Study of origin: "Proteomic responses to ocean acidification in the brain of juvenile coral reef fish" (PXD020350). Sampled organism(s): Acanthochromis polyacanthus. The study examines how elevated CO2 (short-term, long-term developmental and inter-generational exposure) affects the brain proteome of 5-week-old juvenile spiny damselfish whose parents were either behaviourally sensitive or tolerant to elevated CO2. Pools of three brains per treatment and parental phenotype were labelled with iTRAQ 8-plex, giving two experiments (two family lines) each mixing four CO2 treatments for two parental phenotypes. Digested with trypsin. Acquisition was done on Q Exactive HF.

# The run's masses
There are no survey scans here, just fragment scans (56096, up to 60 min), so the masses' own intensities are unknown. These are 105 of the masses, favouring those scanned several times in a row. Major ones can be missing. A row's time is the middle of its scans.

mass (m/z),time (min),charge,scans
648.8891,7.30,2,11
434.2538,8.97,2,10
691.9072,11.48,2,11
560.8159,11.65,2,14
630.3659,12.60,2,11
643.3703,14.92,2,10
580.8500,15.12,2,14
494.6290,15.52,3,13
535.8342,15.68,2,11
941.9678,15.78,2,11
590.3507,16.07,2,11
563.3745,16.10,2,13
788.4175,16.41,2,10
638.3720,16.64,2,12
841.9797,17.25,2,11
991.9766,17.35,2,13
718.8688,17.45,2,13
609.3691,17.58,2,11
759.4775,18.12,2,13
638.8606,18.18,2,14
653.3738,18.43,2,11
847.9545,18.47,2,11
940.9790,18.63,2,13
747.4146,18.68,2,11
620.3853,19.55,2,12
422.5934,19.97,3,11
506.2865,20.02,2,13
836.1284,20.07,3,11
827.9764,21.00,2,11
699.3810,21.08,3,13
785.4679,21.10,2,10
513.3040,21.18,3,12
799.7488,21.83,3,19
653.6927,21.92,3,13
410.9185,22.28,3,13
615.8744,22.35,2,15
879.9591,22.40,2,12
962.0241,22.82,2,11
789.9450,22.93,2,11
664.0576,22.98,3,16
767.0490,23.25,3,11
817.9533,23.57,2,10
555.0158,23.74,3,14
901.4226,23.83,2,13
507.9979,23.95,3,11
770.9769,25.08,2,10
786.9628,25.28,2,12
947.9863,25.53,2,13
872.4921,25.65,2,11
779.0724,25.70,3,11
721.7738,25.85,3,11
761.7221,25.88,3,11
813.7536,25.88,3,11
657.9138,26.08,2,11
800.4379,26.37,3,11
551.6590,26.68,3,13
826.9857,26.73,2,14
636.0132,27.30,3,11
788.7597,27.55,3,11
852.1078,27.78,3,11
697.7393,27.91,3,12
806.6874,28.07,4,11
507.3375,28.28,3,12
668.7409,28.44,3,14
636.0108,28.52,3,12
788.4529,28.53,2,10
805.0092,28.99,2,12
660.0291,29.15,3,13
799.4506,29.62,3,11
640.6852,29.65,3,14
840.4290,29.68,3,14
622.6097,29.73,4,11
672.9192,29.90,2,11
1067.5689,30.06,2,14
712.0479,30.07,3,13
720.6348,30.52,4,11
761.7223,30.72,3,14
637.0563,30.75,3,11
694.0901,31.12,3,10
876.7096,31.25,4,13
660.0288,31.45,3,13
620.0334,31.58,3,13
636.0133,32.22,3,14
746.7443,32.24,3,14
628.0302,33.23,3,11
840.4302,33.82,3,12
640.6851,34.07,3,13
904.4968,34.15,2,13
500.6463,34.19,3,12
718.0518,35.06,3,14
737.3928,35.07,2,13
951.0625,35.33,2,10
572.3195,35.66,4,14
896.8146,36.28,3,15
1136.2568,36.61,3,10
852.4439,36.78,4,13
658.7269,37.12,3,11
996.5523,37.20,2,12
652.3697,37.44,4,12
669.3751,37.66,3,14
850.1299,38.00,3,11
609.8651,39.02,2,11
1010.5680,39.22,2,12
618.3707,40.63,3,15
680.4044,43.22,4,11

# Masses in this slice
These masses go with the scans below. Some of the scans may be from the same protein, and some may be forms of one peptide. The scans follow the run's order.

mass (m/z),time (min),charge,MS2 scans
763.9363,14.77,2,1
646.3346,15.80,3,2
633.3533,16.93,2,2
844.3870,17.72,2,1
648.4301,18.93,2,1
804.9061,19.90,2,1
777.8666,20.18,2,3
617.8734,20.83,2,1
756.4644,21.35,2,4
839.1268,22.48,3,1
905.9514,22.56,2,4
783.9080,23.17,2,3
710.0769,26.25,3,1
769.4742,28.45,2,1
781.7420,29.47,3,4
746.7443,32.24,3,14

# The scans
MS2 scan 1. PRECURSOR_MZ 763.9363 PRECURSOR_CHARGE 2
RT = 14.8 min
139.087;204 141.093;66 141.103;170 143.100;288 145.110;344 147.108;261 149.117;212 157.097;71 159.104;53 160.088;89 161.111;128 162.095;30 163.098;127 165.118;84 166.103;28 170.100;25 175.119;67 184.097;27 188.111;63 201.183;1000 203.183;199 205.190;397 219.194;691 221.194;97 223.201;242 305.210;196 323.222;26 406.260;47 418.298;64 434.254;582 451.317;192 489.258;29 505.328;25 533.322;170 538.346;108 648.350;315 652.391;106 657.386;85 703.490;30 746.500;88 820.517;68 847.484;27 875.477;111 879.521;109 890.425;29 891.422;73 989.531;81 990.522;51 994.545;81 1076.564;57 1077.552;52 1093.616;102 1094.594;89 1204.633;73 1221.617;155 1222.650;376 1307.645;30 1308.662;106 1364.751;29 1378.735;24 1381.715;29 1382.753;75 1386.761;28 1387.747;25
Ions assigned: [(451.317, "y1 +K(+304.21)"), (538.346, "y2 +S"), (652.391, "y3 +N"), (879.521, "y5 +NL"), (994.545, "y6 +D"), (1093.616, "y7 +V"), (434.254, "b1 +(+304.21)-E"), (533.322, "b2 +V"), (648.350, "b3 +D"), (875.477, "b5 +NL"), (489.258, "y6-17^2+"), (406.260, "a1"), (505.328, "a2"), (847.484, "a5"), (305.210, "whole tag")]
Proposed peptide: (+304.21)-EVDNLNSK(+304.21)
Chance of being right: 0.99

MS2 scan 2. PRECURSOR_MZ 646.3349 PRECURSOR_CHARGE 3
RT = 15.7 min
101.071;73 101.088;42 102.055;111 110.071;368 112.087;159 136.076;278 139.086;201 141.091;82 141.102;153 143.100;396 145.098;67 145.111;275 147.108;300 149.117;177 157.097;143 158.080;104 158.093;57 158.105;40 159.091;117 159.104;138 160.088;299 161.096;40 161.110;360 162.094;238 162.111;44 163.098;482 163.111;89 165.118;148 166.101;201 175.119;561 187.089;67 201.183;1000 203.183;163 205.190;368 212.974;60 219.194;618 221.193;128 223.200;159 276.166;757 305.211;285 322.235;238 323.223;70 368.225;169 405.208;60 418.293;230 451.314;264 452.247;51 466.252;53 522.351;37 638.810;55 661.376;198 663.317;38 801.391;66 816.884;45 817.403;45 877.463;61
Ions assigned: [(175.119, "y1 +R"), (276.166, "y2 +T"), (405.208, "y3 +E"), (466.252, "y7^2+"), (638.810, "y10^2+ +SEE"), (418.293, "b1 +(+304.21)-L"), (661.376, "b3 +QD"), (877.463, "b5 +SE"), (158.093, "y1-17"), (801.391, "y6-17"), (101.071, "imm Q"), (102.055, "imm E"), (112.087, "imm R-17"), (305.211, "whole tag")]
Proposed peptide: (+304.21)-LQDSEELRQEETR
Chance of being right: 0.99

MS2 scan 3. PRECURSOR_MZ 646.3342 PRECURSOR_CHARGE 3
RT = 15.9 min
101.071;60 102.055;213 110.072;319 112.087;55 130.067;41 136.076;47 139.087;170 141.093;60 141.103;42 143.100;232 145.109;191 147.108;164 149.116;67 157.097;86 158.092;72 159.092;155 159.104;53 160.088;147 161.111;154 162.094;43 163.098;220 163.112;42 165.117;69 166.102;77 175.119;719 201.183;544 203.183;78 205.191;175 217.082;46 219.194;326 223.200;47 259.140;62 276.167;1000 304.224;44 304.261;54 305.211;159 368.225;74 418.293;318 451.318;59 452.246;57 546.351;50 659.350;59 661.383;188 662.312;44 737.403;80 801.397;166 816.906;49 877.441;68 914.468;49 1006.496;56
The same precursor as scan 2 and at about the same time. Shared peaks include that scan's b1, b3, y1 and y2.
Ions assigned: [(175.119, "y1 +R"), (276.167, "y2 +T"), (662.312, "y5 +QEE"), (418.293, "b1 +(+304.21)-L"), (546.351, "b2 +Q"), (661.383, "b3 +D"), (877.441, "b5 +SE"), (1006.496, "b6 +E"), (158.092, "y1-17"), (259.140, "y2-17"), (801.397, "y6-17"), (914.468, "y7-17"), (101.071, "imm Q"), (102.055, "imm E"), (112.087, "imm R-17"), (305.211, "whole tag")]
Proposed peptide: (+304.21)-LQDSEELRQEETR
Chance of being right: 0.99

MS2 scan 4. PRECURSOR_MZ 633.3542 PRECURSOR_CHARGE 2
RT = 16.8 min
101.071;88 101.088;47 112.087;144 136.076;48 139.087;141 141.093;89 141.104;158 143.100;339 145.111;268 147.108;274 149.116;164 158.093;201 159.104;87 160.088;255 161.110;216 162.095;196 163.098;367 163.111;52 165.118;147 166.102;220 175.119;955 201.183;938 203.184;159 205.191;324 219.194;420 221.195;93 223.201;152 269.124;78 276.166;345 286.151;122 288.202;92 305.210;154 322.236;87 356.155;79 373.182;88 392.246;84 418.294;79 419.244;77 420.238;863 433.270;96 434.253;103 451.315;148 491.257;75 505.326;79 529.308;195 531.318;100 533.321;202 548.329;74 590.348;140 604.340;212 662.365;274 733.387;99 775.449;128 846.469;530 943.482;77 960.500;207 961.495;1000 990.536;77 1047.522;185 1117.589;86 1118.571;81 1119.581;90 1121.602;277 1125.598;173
Ions assigned: [(175.119, "y1 +R"), (491.257, "y4 +TSQ"), (604.340, "y5 +L"), (733.387, "y6 +E"), (846.469, "y7 +L"), (420.238, "b1 +(+304.21)-D"), (533.321, "b2 +L"), (662.365, "b3 +E"), (775.449, "b4 +L"), (158.093, "y1-17"), (286.151, "y2-17"), (373.182, "y3-17"), (392.246, "a1"), (505.326, "a2"), (101.071, "imm Q"), (112.087, "imm R-17"), (305.210, "whole tag")]
Proposed peptide: (+304.21)-DLELTSQR
Chance of being right: 0.99

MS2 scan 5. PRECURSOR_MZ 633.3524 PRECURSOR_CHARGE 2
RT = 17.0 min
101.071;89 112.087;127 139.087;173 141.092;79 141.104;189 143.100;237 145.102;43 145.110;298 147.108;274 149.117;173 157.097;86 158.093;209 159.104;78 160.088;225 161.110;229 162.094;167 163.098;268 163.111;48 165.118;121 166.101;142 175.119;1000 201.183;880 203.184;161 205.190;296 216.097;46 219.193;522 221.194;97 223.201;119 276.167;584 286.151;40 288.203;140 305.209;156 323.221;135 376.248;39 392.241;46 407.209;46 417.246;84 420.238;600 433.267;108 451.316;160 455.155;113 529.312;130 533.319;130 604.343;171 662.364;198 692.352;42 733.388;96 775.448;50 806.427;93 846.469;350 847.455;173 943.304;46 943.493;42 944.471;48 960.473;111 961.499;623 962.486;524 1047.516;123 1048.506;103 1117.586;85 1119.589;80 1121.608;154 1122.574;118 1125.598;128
Same precursor as scan 4 and at about the same time. The peaks in common include scan 4's b1, b2, b3, b4, y1, y5, y6 and y7.
Ions assigned: [(175.119, "y1 +R"), (604.343, "y5"), (733.388, "y6 +E"), (846.469, "y7 +L"), (420.238, "b1 +(+304.21)-D"), (533.319, "b2 +L"), (662.364, "b3 +E"), (775.448, "b4 +L"), (158.093, "y1-17"), (286.151, "y2-17"), (392.241, "a1"), (101.071, "imm Q"), (112.087, "imm R-17"), (305.209, "whole tag")]
Proposed peptide: (+304.21)-DLELTSQR
Chance of being right: 0.99

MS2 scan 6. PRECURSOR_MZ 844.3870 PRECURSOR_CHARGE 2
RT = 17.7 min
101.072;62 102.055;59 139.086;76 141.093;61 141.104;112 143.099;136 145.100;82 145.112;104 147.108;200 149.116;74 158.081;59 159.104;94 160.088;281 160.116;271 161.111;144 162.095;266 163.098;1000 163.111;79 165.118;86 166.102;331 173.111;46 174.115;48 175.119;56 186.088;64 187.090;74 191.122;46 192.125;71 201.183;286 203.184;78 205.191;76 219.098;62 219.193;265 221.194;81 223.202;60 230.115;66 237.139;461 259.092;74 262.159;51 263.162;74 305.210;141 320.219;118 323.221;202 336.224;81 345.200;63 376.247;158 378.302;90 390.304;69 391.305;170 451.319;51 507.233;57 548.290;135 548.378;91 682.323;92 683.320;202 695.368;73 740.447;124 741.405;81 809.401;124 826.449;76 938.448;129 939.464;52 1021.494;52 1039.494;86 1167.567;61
Ions assigned: [(219.098, "y2 +AE"), (376.247, "b1 +(+304.21)-A"), (548.290, "b3 +GD"), (695.368, "b4 +F"), (809.401, "b5 +N"), (938.448, "b6 +E"), (1039.494, "b7 +T"), (1167.567, "b8 +Q"), (1021.494, "b7-18"), (101.072, "imm Q"), (102.055, "imm E"), (305.210, "whole tag")]
Proposed peptide: (+304.21)-AGDFNETQTSNAE
Chance of being right: 0.90

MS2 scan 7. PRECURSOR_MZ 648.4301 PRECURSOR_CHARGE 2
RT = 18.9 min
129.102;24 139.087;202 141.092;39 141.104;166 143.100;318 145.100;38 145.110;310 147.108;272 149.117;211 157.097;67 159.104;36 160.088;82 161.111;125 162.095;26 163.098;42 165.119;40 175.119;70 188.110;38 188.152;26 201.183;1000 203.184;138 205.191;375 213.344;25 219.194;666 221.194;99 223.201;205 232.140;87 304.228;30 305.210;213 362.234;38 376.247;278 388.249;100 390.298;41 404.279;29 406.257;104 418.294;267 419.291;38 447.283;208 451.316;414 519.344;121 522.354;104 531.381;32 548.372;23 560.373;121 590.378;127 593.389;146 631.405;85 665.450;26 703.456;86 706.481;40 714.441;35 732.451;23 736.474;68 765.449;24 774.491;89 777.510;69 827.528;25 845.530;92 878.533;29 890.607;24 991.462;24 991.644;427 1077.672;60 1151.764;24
Ions assigned: [(451.316, "y1 +K(+304.21)"), (522.354, "y2 +A"), (593.389, "y3 +A"), (706.481, "y4 +I"), (777.510, "y5 +A"), (890.607, "y6 +L"), (406.257, "b1 +(+304.21)-T"), (519.344, "b2 +L"), (590.378, "b3 +A"), (703.456, "b4 +I"), (774.491, "b5 +A"), (845.530, "b6 +A"), (827.528, "b6-18"), (305.210, "whole tag")]
Proposed peptide: (+304.21)-TLAIAAK(+304.21)
Chance of being right: 0.80
Other possibilities: (+304.21)-TLALAAK(+304.21) (confidence 0.15)
Leucine and isoleucine cannot be told apart here.

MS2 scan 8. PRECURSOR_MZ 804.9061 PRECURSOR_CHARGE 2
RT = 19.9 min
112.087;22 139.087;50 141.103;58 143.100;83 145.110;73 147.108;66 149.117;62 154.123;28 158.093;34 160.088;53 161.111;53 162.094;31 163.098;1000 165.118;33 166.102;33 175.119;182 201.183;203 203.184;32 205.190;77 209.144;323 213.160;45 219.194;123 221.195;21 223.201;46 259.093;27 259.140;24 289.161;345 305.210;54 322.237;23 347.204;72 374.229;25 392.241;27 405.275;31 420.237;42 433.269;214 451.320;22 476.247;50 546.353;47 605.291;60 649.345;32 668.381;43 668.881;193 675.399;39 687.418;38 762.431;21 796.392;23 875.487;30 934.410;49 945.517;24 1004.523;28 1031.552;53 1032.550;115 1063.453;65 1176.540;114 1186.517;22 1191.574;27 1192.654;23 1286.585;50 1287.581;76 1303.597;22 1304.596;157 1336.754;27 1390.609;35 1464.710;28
Ions assigned: [(175.119, "y1 +R"), (347.204, "y3 +AT"), (476.247, "y4 +E"), (605.291, "y5 +E"), (934.410, "y8 +EAE"), (1063.453, "y9 +E"), (1176.540, "y10 +L"), (433.269, "b1 +(+304.21)-Q"), (546.353, "b2 +L"), (675.399, "b3 +E"), (875.487, "b5 +EA"), (1004.523, "b6 +E"), (158.093, "y1-17"), (259.140, "y2-17"), (405.275, "a1"), (796.392, "precursor-17^2+"), (112.087, "imm R-17"), (305.210, "whole tag")]
Proposed peptide: (+304.21)-QLEEAEEEATR
Chance of being right: 0.99

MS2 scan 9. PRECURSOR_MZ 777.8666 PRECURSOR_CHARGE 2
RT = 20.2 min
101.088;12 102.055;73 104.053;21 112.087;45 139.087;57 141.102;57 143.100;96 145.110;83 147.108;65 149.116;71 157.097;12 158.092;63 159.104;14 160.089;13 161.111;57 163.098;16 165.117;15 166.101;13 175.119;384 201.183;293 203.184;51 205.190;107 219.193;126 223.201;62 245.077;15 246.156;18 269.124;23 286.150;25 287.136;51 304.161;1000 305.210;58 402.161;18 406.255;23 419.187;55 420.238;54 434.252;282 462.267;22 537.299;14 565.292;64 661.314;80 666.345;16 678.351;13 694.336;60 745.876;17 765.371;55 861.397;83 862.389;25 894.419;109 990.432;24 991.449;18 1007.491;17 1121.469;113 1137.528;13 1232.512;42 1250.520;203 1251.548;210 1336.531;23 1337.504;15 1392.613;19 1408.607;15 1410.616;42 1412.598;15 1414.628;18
Ions assigned: [(175.119, "y1 +R"), (304.161, "y2 +E"), (419.187, "y3 +D"), (661.314, "y5 +LE"), (861.397, "y7 +AE"), (990.432, "y8 +E"), (1121.469, "y9 +M"), (434.252, "b1 +(+304.21)-E"), (565.292, "b2 +M"), (694.336, "b3 +E"), (765.371, "b4 +A"), (894.419, "b5 +E"), (1007.491, "b6 +L"), (1251.548, "b8 +ED"), (158.092, "y1-17"), (286.150, "y2-18"), (287.136, "y2-17"), (402.161, "y3-17"), (406.255, "a1"), (537.299, "a2"), (666.345, "a3"), (245.077, "int. ED"), (102.055, "imm E"), (104.053, "imm M"), (112.087, "imm R-17"), (305.210, "whole tag")]
Proposed peptide: (+304.21)-EMEAELEDER
Chance of being right: 0.99

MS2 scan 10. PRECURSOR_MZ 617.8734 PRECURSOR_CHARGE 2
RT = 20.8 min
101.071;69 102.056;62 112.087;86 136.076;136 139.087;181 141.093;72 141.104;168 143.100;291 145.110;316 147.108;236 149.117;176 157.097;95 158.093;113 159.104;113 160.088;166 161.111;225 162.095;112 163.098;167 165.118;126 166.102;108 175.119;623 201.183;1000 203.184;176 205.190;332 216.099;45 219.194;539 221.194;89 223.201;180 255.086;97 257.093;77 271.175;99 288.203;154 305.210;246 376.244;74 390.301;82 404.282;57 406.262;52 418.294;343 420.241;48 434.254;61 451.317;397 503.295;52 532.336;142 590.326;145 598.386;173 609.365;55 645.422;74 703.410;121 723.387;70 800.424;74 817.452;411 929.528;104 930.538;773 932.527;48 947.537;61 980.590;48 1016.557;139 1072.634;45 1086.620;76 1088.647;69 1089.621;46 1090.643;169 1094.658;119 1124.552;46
Ions assigned: [(175.119, "y1 +R"), (288.203, "y2 +I"), (503.295, "y4 +SQ"), (590.326, "y5 +S"), (703.410, "y6 +L"), (817.452, "y7 +N"), (418.294, "b1 +(+304.21)-L"), (532.336, "b2 +N"), (645.422, "b3 +L"), (947.537, "b6 +SSQ"), (158.093, "y1-17"), (271.175, "y2-17"), (800.424, "y7-17"), (929.528, "b6-18"), (390.301, "a1"), (609.365, "precursor-17^2+"), (101.071, "imm Q"), (112.087, "imm R-17"), (305.210, "whole tag")]
Proposed peptide: (+304.21)-LNLSSQIR
Chance of being right: 0.99

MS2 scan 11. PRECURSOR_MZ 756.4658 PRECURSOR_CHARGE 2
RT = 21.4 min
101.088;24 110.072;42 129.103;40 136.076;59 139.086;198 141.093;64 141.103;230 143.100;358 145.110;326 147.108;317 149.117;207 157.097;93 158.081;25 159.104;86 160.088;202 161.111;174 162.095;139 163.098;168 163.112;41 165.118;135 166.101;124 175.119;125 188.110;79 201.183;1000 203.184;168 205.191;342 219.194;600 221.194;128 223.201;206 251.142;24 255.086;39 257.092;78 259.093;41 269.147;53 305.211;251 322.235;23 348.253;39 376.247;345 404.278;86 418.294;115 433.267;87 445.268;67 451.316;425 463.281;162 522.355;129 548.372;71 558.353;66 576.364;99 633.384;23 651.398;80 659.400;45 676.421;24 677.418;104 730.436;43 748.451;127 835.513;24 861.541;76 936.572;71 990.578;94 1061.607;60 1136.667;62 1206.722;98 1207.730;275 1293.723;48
Ions assigned: [(451.316, "y1 +K(+304.21)"), (522.355, "y2 +A"), (651.398, "y3 +E"), (835.513, "y5 +AL"), (936.572, "y6 +T"), (1136.667, "y8 +SI"), (376.247, "b1 +(+304.21)-A"), (463.281, "b2 +S"), (576.364, "b3 +I"), (677.418, "b4 +T"), (748.451, "b5 +A"), (861.541, "b6 +L"), (990.578, "b7 +E"), (1061.607, "b8 +A"), (633.384, "y3-18"), (445.268, "b2-18"), (558.353, "b3-18"), (659.400, "b4-18"), (730.436, "b5-18"), (348.253, "a1"), (548.372, "a3"), (305.211, "whole tag")]
Proposed peptide: (+304.21)-ASITALEAK(+304.21)
Chance of being right: 0.99

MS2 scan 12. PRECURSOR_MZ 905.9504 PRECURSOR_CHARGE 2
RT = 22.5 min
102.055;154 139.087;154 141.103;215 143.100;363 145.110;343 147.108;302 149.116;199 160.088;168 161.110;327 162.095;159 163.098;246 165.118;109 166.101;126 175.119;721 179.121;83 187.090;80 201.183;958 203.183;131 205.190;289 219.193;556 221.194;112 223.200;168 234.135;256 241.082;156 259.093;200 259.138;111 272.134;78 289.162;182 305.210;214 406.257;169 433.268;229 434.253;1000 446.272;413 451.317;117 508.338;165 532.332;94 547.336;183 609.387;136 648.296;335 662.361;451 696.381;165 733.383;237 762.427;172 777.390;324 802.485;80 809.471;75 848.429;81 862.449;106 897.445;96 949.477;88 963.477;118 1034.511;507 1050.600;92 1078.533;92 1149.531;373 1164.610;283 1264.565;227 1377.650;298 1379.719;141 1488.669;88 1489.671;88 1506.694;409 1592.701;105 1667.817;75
Ions assigned: [(175.119, "y1 +R"), (446.272, "y4 +GLT"), (733.383, "y7 +ASE"), (963.477, "y9 +TE"), (1034.511, "y10 +A"), (1149.531, "y11 +D"), (1264.565, "y12 +D"), (1377.650, "y13 +L"), (434.253, "b1 +(+304.21)-E"), (547.336, "b2 +L"), (662.361, "b3 +D"), (777.390, "b4 +D"), (848.429, "b5 +A"), (949.477, "b6 +T"), (259.138, "y2-17"), (406.257, "a1"), (897.445, "precursor-17^2+"), (102.055, "imm E"), (305.210, "whole tag")]
Proposed peptide: (+304.21)-ELDDATEASEGLTR
Chance of being right: 0.99

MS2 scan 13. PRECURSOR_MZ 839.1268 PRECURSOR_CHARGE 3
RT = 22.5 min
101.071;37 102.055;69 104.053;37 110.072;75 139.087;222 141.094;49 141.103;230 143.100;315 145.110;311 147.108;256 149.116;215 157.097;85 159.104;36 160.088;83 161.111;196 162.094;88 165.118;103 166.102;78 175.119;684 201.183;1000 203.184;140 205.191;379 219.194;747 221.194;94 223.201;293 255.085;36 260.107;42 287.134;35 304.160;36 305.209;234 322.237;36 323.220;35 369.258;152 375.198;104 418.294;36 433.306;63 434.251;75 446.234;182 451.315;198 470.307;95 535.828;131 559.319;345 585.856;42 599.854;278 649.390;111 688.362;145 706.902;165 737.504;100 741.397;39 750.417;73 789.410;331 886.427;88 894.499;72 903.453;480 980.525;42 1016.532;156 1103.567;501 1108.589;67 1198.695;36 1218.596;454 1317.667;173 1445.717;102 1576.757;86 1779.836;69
Ions assigned: [(175.119, "y1 +R"), (304.160, "y2 +E"), (375.198, "y3 +A"), (446.234, "y4 +A"), (559.319, "y5 +L"), (688.362, "y6 +E"), (789.410, "y7 +T"), (903.453, "y8 +N"), (1016.532, "y9 +L"), (1103.567, "y10 +S"), (1218.596, "y11 +D"), (1317.667, "y12 +V"), (1445.717, "y13 +Q"), (1576.757, "y14 +M"), (737.504, "b1 +(+304.21)-K(+304.21)"), (369.258, "b1^2+"), (470.307, "b3^2+ +TT"), (535.828, "b4^2+ +M"), (1198.695, "b5 +Q"), (599.854, "b5^2+"), (649.390, "b6^2+ +V"), (706.902, "b7^2+ +D"), (750.417, "b8^2+ +S"), (287.134, "y2-17"), (886.427, "y8-17"), (260.107, "int. MQ"), (101.071, "imm Q"), (102.055, "imm E"), (104.053, "imm M"), (305.209, "whole tag")]
Proposed peptide: (+304.21)-K(+304.21)TTMQVDSLNTELAAER
Chance of being right: 0.99

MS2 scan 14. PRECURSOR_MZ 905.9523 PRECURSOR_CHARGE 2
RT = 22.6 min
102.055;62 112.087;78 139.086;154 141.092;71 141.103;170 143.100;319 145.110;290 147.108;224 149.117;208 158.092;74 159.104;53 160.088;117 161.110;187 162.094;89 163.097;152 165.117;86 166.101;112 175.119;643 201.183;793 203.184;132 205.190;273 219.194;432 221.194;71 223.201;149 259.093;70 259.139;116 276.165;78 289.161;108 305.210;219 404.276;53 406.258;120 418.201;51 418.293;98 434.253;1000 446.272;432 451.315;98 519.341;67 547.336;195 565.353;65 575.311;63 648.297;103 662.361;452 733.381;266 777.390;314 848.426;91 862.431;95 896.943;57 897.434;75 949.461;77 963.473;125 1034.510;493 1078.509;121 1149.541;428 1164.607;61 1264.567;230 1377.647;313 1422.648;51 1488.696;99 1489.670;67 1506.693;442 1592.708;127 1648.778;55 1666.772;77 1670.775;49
The same precursor as scan 12 and at about the same time. Shared peaks include that scan's b6, y1, y4, y7, y9, y10, y12 and y13.
Ions assigned: [(175.119, "y1 +R"), (276.165, "y2 +T"), (446.272, "y4 +GL"), (575.311, "y5 +E"), (733.381, "y7 +AS"), (862.431, "y8 +E"), (963.473, "y9 +T"), (1034.510, "y10 +A"), (1264.567, "y12 +DD"), (1377.647, "y13 +L"), (434.253, "b1 +(+304.21)-E"), (547.336, "b2 +L"), (662.361, "b3 +D"), (777.390, "b4 +D"), (848.426, "b5 +A"), (949.461, "b6 +T"), (1078.509, "b7 +E"), (1149.541, "b8 +A"), (1422.648, "b11 +SEG"), (158.092, "y1-17"), (259.139, "y2-17"), (406.258, "a1"), (519.341, "a2"), (896.943, "precursor-18^2+"), (897.434, "precursor-17^2+"), (102.055, "imm E"), (112.087, "imm R-17"), (305.210, "whole tag")]
Proposed peptide: (+304.21)-ELDDATEASEGLTR
Chance of being right: 0.99

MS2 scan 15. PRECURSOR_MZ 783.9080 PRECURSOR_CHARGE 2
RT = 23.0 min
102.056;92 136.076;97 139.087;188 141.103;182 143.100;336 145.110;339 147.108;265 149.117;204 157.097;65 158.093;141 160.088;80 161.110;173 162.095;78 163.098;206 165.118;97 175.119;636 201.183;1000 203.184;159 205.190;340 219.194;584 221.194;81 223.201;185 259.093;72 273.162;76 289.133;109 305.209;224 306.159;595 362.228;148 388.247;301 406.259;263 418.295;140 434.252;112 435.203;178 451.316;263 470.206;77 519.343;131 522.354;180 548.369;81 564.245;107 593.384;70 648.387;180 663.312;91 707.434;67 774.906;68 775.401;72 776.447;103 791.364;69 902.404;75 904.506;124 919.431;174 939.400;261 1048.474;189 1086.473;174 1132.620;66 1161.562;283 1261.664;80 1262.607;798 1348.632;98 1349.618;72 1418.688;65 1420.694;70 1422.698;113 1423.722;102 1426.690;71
Ions assigned: [(175.119, "y1 +R"), (306.159, "y2 +M"), (435.203, "y3 +E"), (564.245, "y4 +E"), (663.312, "y5 +V"), (919.431, "y7 +QQ"), (1048.474, "y8 +E"), (1161.562, "y9 +L"), (406.259, "b1 +(+304.21)-T"), (519.343, "b2 +L"), (648.387, "b3 +E"), (776.447, "b4 +Q"), (904.506, "b5 +Q"), (1132.620, "b7 +VE"), (1261.664, "b8 +E"), (158.093, "y1-17"), (289.133, "y2-17"), (902.404, "y7-17"), (774.906, "precursor-18^2+"), (775.401, "precursor-17^2+"), (102.056, "imm E")]
Proposed peptide: (+304.21)-TLEQQVEEMR
Chance of being right: 0.99

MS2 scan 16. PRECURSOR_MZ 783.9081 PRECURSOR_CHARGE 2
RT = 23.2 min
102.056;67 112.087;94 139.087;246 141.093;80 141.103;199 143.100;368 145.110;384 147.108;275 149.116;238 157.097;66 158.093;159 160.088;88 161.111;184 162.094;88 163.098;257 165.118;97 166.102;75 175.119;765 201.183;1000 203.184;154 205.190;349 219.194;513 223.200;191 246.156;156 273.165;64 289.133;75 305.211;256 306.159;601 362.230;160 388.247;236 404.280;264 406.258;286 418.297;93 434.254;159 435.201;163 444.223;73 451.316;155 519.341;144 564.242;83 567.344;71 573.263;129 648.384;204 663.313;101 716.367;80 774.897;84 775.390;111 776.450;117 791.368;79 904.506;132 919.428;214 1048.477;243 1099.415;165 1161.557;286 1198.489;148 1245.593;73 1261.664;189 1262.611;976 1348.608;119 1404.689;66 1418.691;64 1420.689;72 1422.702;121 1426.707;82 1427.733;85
Same precursor as scan 15 and at about the same time. The peaks in common include that scan's y1, y2, y3, y4, y5, y7, y8 and y9.
Ions assigned: [(175.119, "y1 +R"), (306.159, "y2 +M"), (435.201, "y3 +E"), (564.242, "y4 +E"), (663.313, "y5 +V"), (791.368, "y6 +Q"), (919.428, "y7 +Q"), (1048.477, "y8 +E"), (1161.557, "y9 +L"), (406.258, "b1 +(+304.21)-T"), (519.341, "b2 +L"), (648.384, "b3 +E"), (776.450, "b4 +Q"), (904.506, "b5 +Q"), (1261.664, "b8 +VEE"), (158.093, "y1-17"), (289.133, "y2-17"), (774.897, "precursor-18^2+"), (775.390, "precursor-17^2+"), (102.056, "imm E"), (112.087, "imm R-17"), (305.211, "whole tag")]
Proposed peptide: (+304.21)-TLEQQVEEMR
Chance of being right: 0.99

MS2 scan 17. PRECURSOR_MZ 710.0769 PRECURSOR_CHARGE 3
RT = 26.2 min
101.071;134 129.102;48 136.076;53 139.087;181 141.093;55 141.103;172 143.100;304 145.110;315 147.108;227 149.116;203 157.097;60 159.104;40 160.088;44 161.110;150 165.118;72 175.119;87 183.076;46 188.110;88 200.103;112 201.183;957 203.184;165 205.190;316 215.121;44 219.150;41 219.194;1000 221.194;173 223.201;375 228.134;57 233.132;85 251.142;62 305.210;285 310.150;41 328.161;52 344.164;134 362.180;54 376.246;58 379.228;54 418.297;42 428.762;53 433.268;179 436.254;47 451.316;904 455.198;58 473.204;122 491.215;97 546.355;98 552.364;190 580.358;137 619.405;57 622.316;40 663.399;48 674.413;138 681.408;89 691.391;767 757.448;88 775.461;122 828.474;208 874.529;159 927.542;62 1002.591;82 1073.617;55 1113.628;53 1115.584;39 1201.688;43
Ions assigned: [(451.316, "y1 +K(+304.21)"), (552.364, "y2 +T"), (681.408, "y3 +E"), (828.474, "y4 +F"), (927.542, "y5 +V"), (433.268, "b1 +(+304.21)-Q"), (546.355, "b2 +L"), (674.413, "b3 +Q"), (775.461, "b4 +T"), (874.529, "b5 +V"), (1002.591, "b6 +Q"), (1073.617, "b7 +A"), (1201.688, "b8 +Q"), (663.399, "y3-18"), (757.448, "b4-18"), (328.161, "int. QAQ"), (101.071, "imm Q"), (305.210, "whole tag")]
Proposed peptide: (+304.21)-QLQTVQAQVFETK(+304.21)
Chance of being right: 0.99

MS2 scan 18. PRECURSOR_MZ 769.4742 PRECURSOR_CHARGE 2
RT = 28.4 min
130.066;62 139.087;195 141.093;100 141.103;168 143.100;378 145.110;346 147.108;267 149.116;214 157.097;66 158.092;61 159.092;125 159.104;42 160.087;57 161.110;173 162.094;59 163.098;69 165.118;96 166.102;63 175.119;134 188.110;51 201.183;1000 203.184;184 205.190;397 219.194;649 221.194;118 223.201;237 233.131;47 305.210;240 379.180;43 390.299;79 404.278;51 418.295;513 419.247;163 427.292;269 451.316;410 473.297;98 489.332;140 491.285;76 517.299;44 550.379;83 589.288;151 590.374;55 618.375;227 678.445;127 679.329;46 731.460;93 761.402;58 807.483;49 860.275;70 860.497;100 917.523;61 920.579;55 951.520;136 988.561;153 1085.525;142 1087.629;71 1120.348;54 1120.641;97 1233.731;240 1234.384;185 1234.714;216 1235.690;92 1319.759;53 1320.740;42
Ions assigned: [(451.316, "y1 +K(+304.21)"), (550.379, "y2 +V"), (678.445, "y4 +GA"), (807.483, "y5 +E"), (920.579, "y6 +L"), (1120.641, "y8 +AE"), (418.295, "b1 +(+304.21)-L"), (489.332, "b2 +A"), (618.375, "b3 +E"), (731.460, "b4 +L"), (860.497, "b5 +E"), (917.523, "b6 +G"), (988.561, "b7 +A"), (1087.629, "b8 +V"), (390.299, "a1"), (590.374, "a3"), (305.210, "whole tag")]
Proposed peptide: (+304.21)-LAELEGAVK(+304.21)
Chance of being right: 0.99

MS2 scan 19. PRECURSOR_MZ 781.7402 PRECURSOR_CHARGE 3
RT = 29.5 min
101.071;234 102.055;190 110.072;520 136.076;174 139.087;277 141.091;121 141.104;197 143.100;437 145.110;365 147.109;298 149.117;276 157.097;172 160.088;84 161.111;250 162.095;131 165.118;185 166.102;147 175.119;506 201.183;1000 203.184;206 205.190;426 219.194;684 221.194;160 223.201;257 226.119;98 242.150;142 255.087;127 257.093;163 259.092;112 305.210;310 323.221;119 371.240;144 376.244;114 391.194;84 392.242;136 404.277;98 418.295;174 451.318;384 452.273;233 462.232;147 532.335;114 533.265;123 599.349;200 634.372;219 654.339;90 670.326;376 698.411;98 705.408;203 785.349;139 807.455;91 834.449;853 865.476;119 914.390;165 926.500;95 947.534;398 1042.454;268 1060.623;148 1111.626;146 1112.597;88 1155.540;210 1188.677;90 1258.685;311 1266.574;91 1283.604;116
Ions assigned: [(175.119, "y1 +R"), (391.194, "y3 +SE"), (462.232, "y4 +A"), (533.265, "y5 +A"), (670.326, "y6 +H"), (785.349, "y7 +D"), (914.390, "y8 +E"), (1042.454, "y9 +Q"), (1155.540, "y10 +L"), (1283.604, "y11 +Q"), (392.242, "b1 +(+304.21)-S"), (634.372, "b3 +LE"), (705.408, "b4 +A"), (834.449, "b5 +E"), (947.534, "b6 +I"), (1060.623, "b7 +L"), (1188.677, "b8 +Q"), (1266.574, "y11-17"), (101.071, "imm Q"), (102.055, "imm E"), (110.072, "imm H"), (305.210, "whole tag")]
Proposed peptide: (+304.21)-SLEAEILQLQEDHAASER
Chance of being right: 0.99

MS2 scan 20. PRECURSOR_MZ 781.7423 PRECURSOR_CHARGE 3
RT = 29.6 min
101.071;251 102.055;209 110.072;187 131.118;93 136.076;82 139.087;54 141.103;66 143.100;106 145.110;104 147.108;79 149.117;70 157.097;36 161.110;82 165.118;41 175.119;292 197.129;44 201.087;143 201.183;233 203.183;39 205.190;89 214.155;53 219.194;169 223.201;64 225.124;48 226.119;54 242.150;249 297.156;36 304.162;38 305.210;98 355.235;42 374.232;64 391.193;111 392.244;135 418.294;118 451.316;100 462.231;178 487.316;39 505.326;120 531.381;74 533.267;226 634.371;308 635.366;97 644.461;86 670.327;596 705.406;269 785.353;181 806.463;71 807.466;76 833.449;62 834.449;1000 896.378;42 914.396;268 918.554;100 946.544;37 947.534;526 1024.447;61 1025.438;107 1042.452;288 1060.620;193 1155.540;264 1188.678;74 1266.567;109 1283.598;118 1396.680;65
The same precursor as scan 19 and at about the same time. Shared peaks include scan 19's y4, y5, y6, y7, y8, y9, y10 and y11.
Ions assigned: [(175.119, "y1 +R"), (304.162, "y2 +E"), (391.193, "y3 +S"), (462.231, "y4 +A"), (533.267, "y5 +A"), (670.327, "y6 +H"), (785.353, "y7 +D"), (914.396, "y8 +E"), (1042.452, "y9 +Q"), (1155.540, "y10 +L"), (1283.598, "y11 +Q"), (1396.680, "y12 +L"), (392.244, "b1 +(+304.21)-S"), (505.326, "b2 +L"), (634.371, "b3 +E"), (705.406, "b4 +A"), (834.449, "b5 +E"), (947.534, "b6 +I"), (1060.620, "b7 +L"), (1188.678, "b8 +Q"), (896.378, "y8-18"), (1024.447, "y9-18"), (1266.567, "y11-17"), (487.316, "b2-18"), (201.087, "int. EA"), (214.155, "int. LQ-28"), (242.150, "int. LQ"), (355.235, "int. ILQ"), (101.071, "imm Q"), (102.055, "imm E"), (110.072, "imm H"), (305.210, "whole tag")]
Proposed peptide: (+304.21)-SLEAEILQLQEDHAASER
Chance of being right: 0.99

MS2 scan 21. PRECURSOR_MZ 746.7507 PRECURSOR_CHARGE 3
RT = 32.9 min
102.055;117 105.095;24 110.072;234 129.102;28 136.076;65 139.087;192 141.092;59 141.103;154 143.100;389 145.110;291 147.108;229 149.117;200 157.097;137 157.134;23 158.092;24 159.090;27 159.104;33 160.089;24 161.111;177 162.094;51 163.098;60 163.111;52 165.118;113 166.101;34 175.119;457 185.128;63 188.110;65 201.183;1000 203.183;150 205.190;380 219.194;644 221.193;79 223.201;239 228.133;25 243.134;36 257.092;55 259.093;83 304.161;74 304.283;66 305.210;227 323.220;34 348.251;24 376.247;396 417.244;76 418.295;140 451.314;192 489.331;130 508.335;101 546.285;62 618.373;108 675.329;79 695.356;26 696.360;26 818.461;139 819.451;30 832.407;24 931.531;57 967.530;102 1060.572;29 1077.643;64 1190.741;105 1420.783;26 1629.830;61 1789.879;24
Ions assigned: [(175.119, "y1 +R"), (304.161, "y2 +E"), (417.244, "y3 +L"), (546.285, "y4 +E"), (675.329, "y5 +E"), (1420.783, "y9"), (376.247, "b1 +(+304.21)-A"), (489.331, "b2 +L"), (618.373, "b3 +E"), (818.461, "b5 +EA"), (931.531, "b6 +L"), (1060.572, "b7 +E"), (158.092, "y1-17"), (348.251, "a1"), (102.055, "imm E"), (305.210, "whole tag")]
Proposed peptide: (+304.21)-ALEEALEAK(+304.21)EELER
Chance of being right: 0.99

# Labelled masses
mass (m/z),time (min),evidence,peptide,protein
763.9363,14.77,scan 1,(+304.21)-EVDNLNSK(+304.21),"Myosin, heavy chain 10, non-muscle (A0A3Q1G966)"
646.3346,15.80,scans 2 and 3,(+304.21)-LQDSEELRQEETR,"Myosin, heavy chain 10, non-muscle (A0A3Q1G966)"
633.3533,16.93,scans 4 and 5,(+304.21)-DLELTSQR,"Myosin, heavy chain 10, non-muscle (A0A3Q1G966)"
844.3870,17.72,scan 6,(+304.21)-AGDFNETQTSNAE,"Myosin, heavy chain 10, non-muscle (A0A3Q1G966)"
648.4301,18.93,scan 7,(+304.21)-TLAIAAK(+304.21) (I or L uncertain),"Myosin, heavy chain 10, non-muscle (A0A3Q1G966)"
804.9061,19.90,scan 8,(+304.21)-QLEEAEEEATR,"Myosin, heavy chain 10, non-muscle (A0A3Q1G966)"
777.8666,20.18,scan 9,(+304.21)-EMEAELEDER,"Myosin, heavy chain 10, non-muscle (A0A3Q1G966)"
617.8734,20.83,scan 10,(+304.21)-LNLSSQIR,"Myosin, heavy chain 10, non-muscle (A0A3Q1G966)"
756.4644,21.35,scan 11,(+304.21)-ASITALEAK(+304.21),"Myosin, heavy chain 10, non-muscle (A0A3Q1G966)"
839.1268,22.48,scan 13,(+304.21)-K(+304.21)TTMQVDSLNTELAAER,"Myosin, heavy chain 10, non-muscle (A0A3Q1G966)"
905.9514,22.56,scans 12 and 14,(+304.21)-ELDDATEASEGLTR,"Myosin, heavy chain 10, non-muscle (A0A3Q1G966)"
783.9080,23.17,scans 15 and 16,(+304.21)-TLEQQVEEMR,"Myosin, heavy chain 10, non-muscle (A0A3Q1G966)"
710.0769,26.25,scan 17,(+304.21)-QLQTVQAQVFETK(+304.21),"Myosin, heavy chain 10, non-muscle (A0A3Q1G966)"
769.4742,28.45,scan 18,(+304.21)-LAELEGAVK(+304.21),"Myosin, heavy chain 10, non-muscle (A0A3Q1G966)"
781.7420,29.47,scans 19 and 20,(+304.21)-SLEAEILQLQEDHAASER,"Myosin, heavy chain 10, non-muscle (A0A3Q1G966)"
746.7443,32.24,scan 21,(+304.21)-ALEEALEAK(+304.21)EELER,"Myosin, heavy chain 10, non-muscle (A0A3Q1G966)"

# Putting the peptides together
- Scans 1, 2, 3, 4, 5, 6, 7, 8, 9, 10, 11, 12, 13, 14, 15, 16, 17, 18, 19, 20 and 21: 16 peptides of Myosin, heavy chain 10, non-muscle (A0A3Q1G966). These scans cover residues 1351-1371, 1374-1381, 1407-1419, 1442-1449, 1533-1546, 1578-1587, 1642-1651, 1655-1661, 1726-1743, 1803-1819, 1843-1851, 1856-1864, 1927-1937, 1948-1961 and 2006-2018 of its 2018 residues.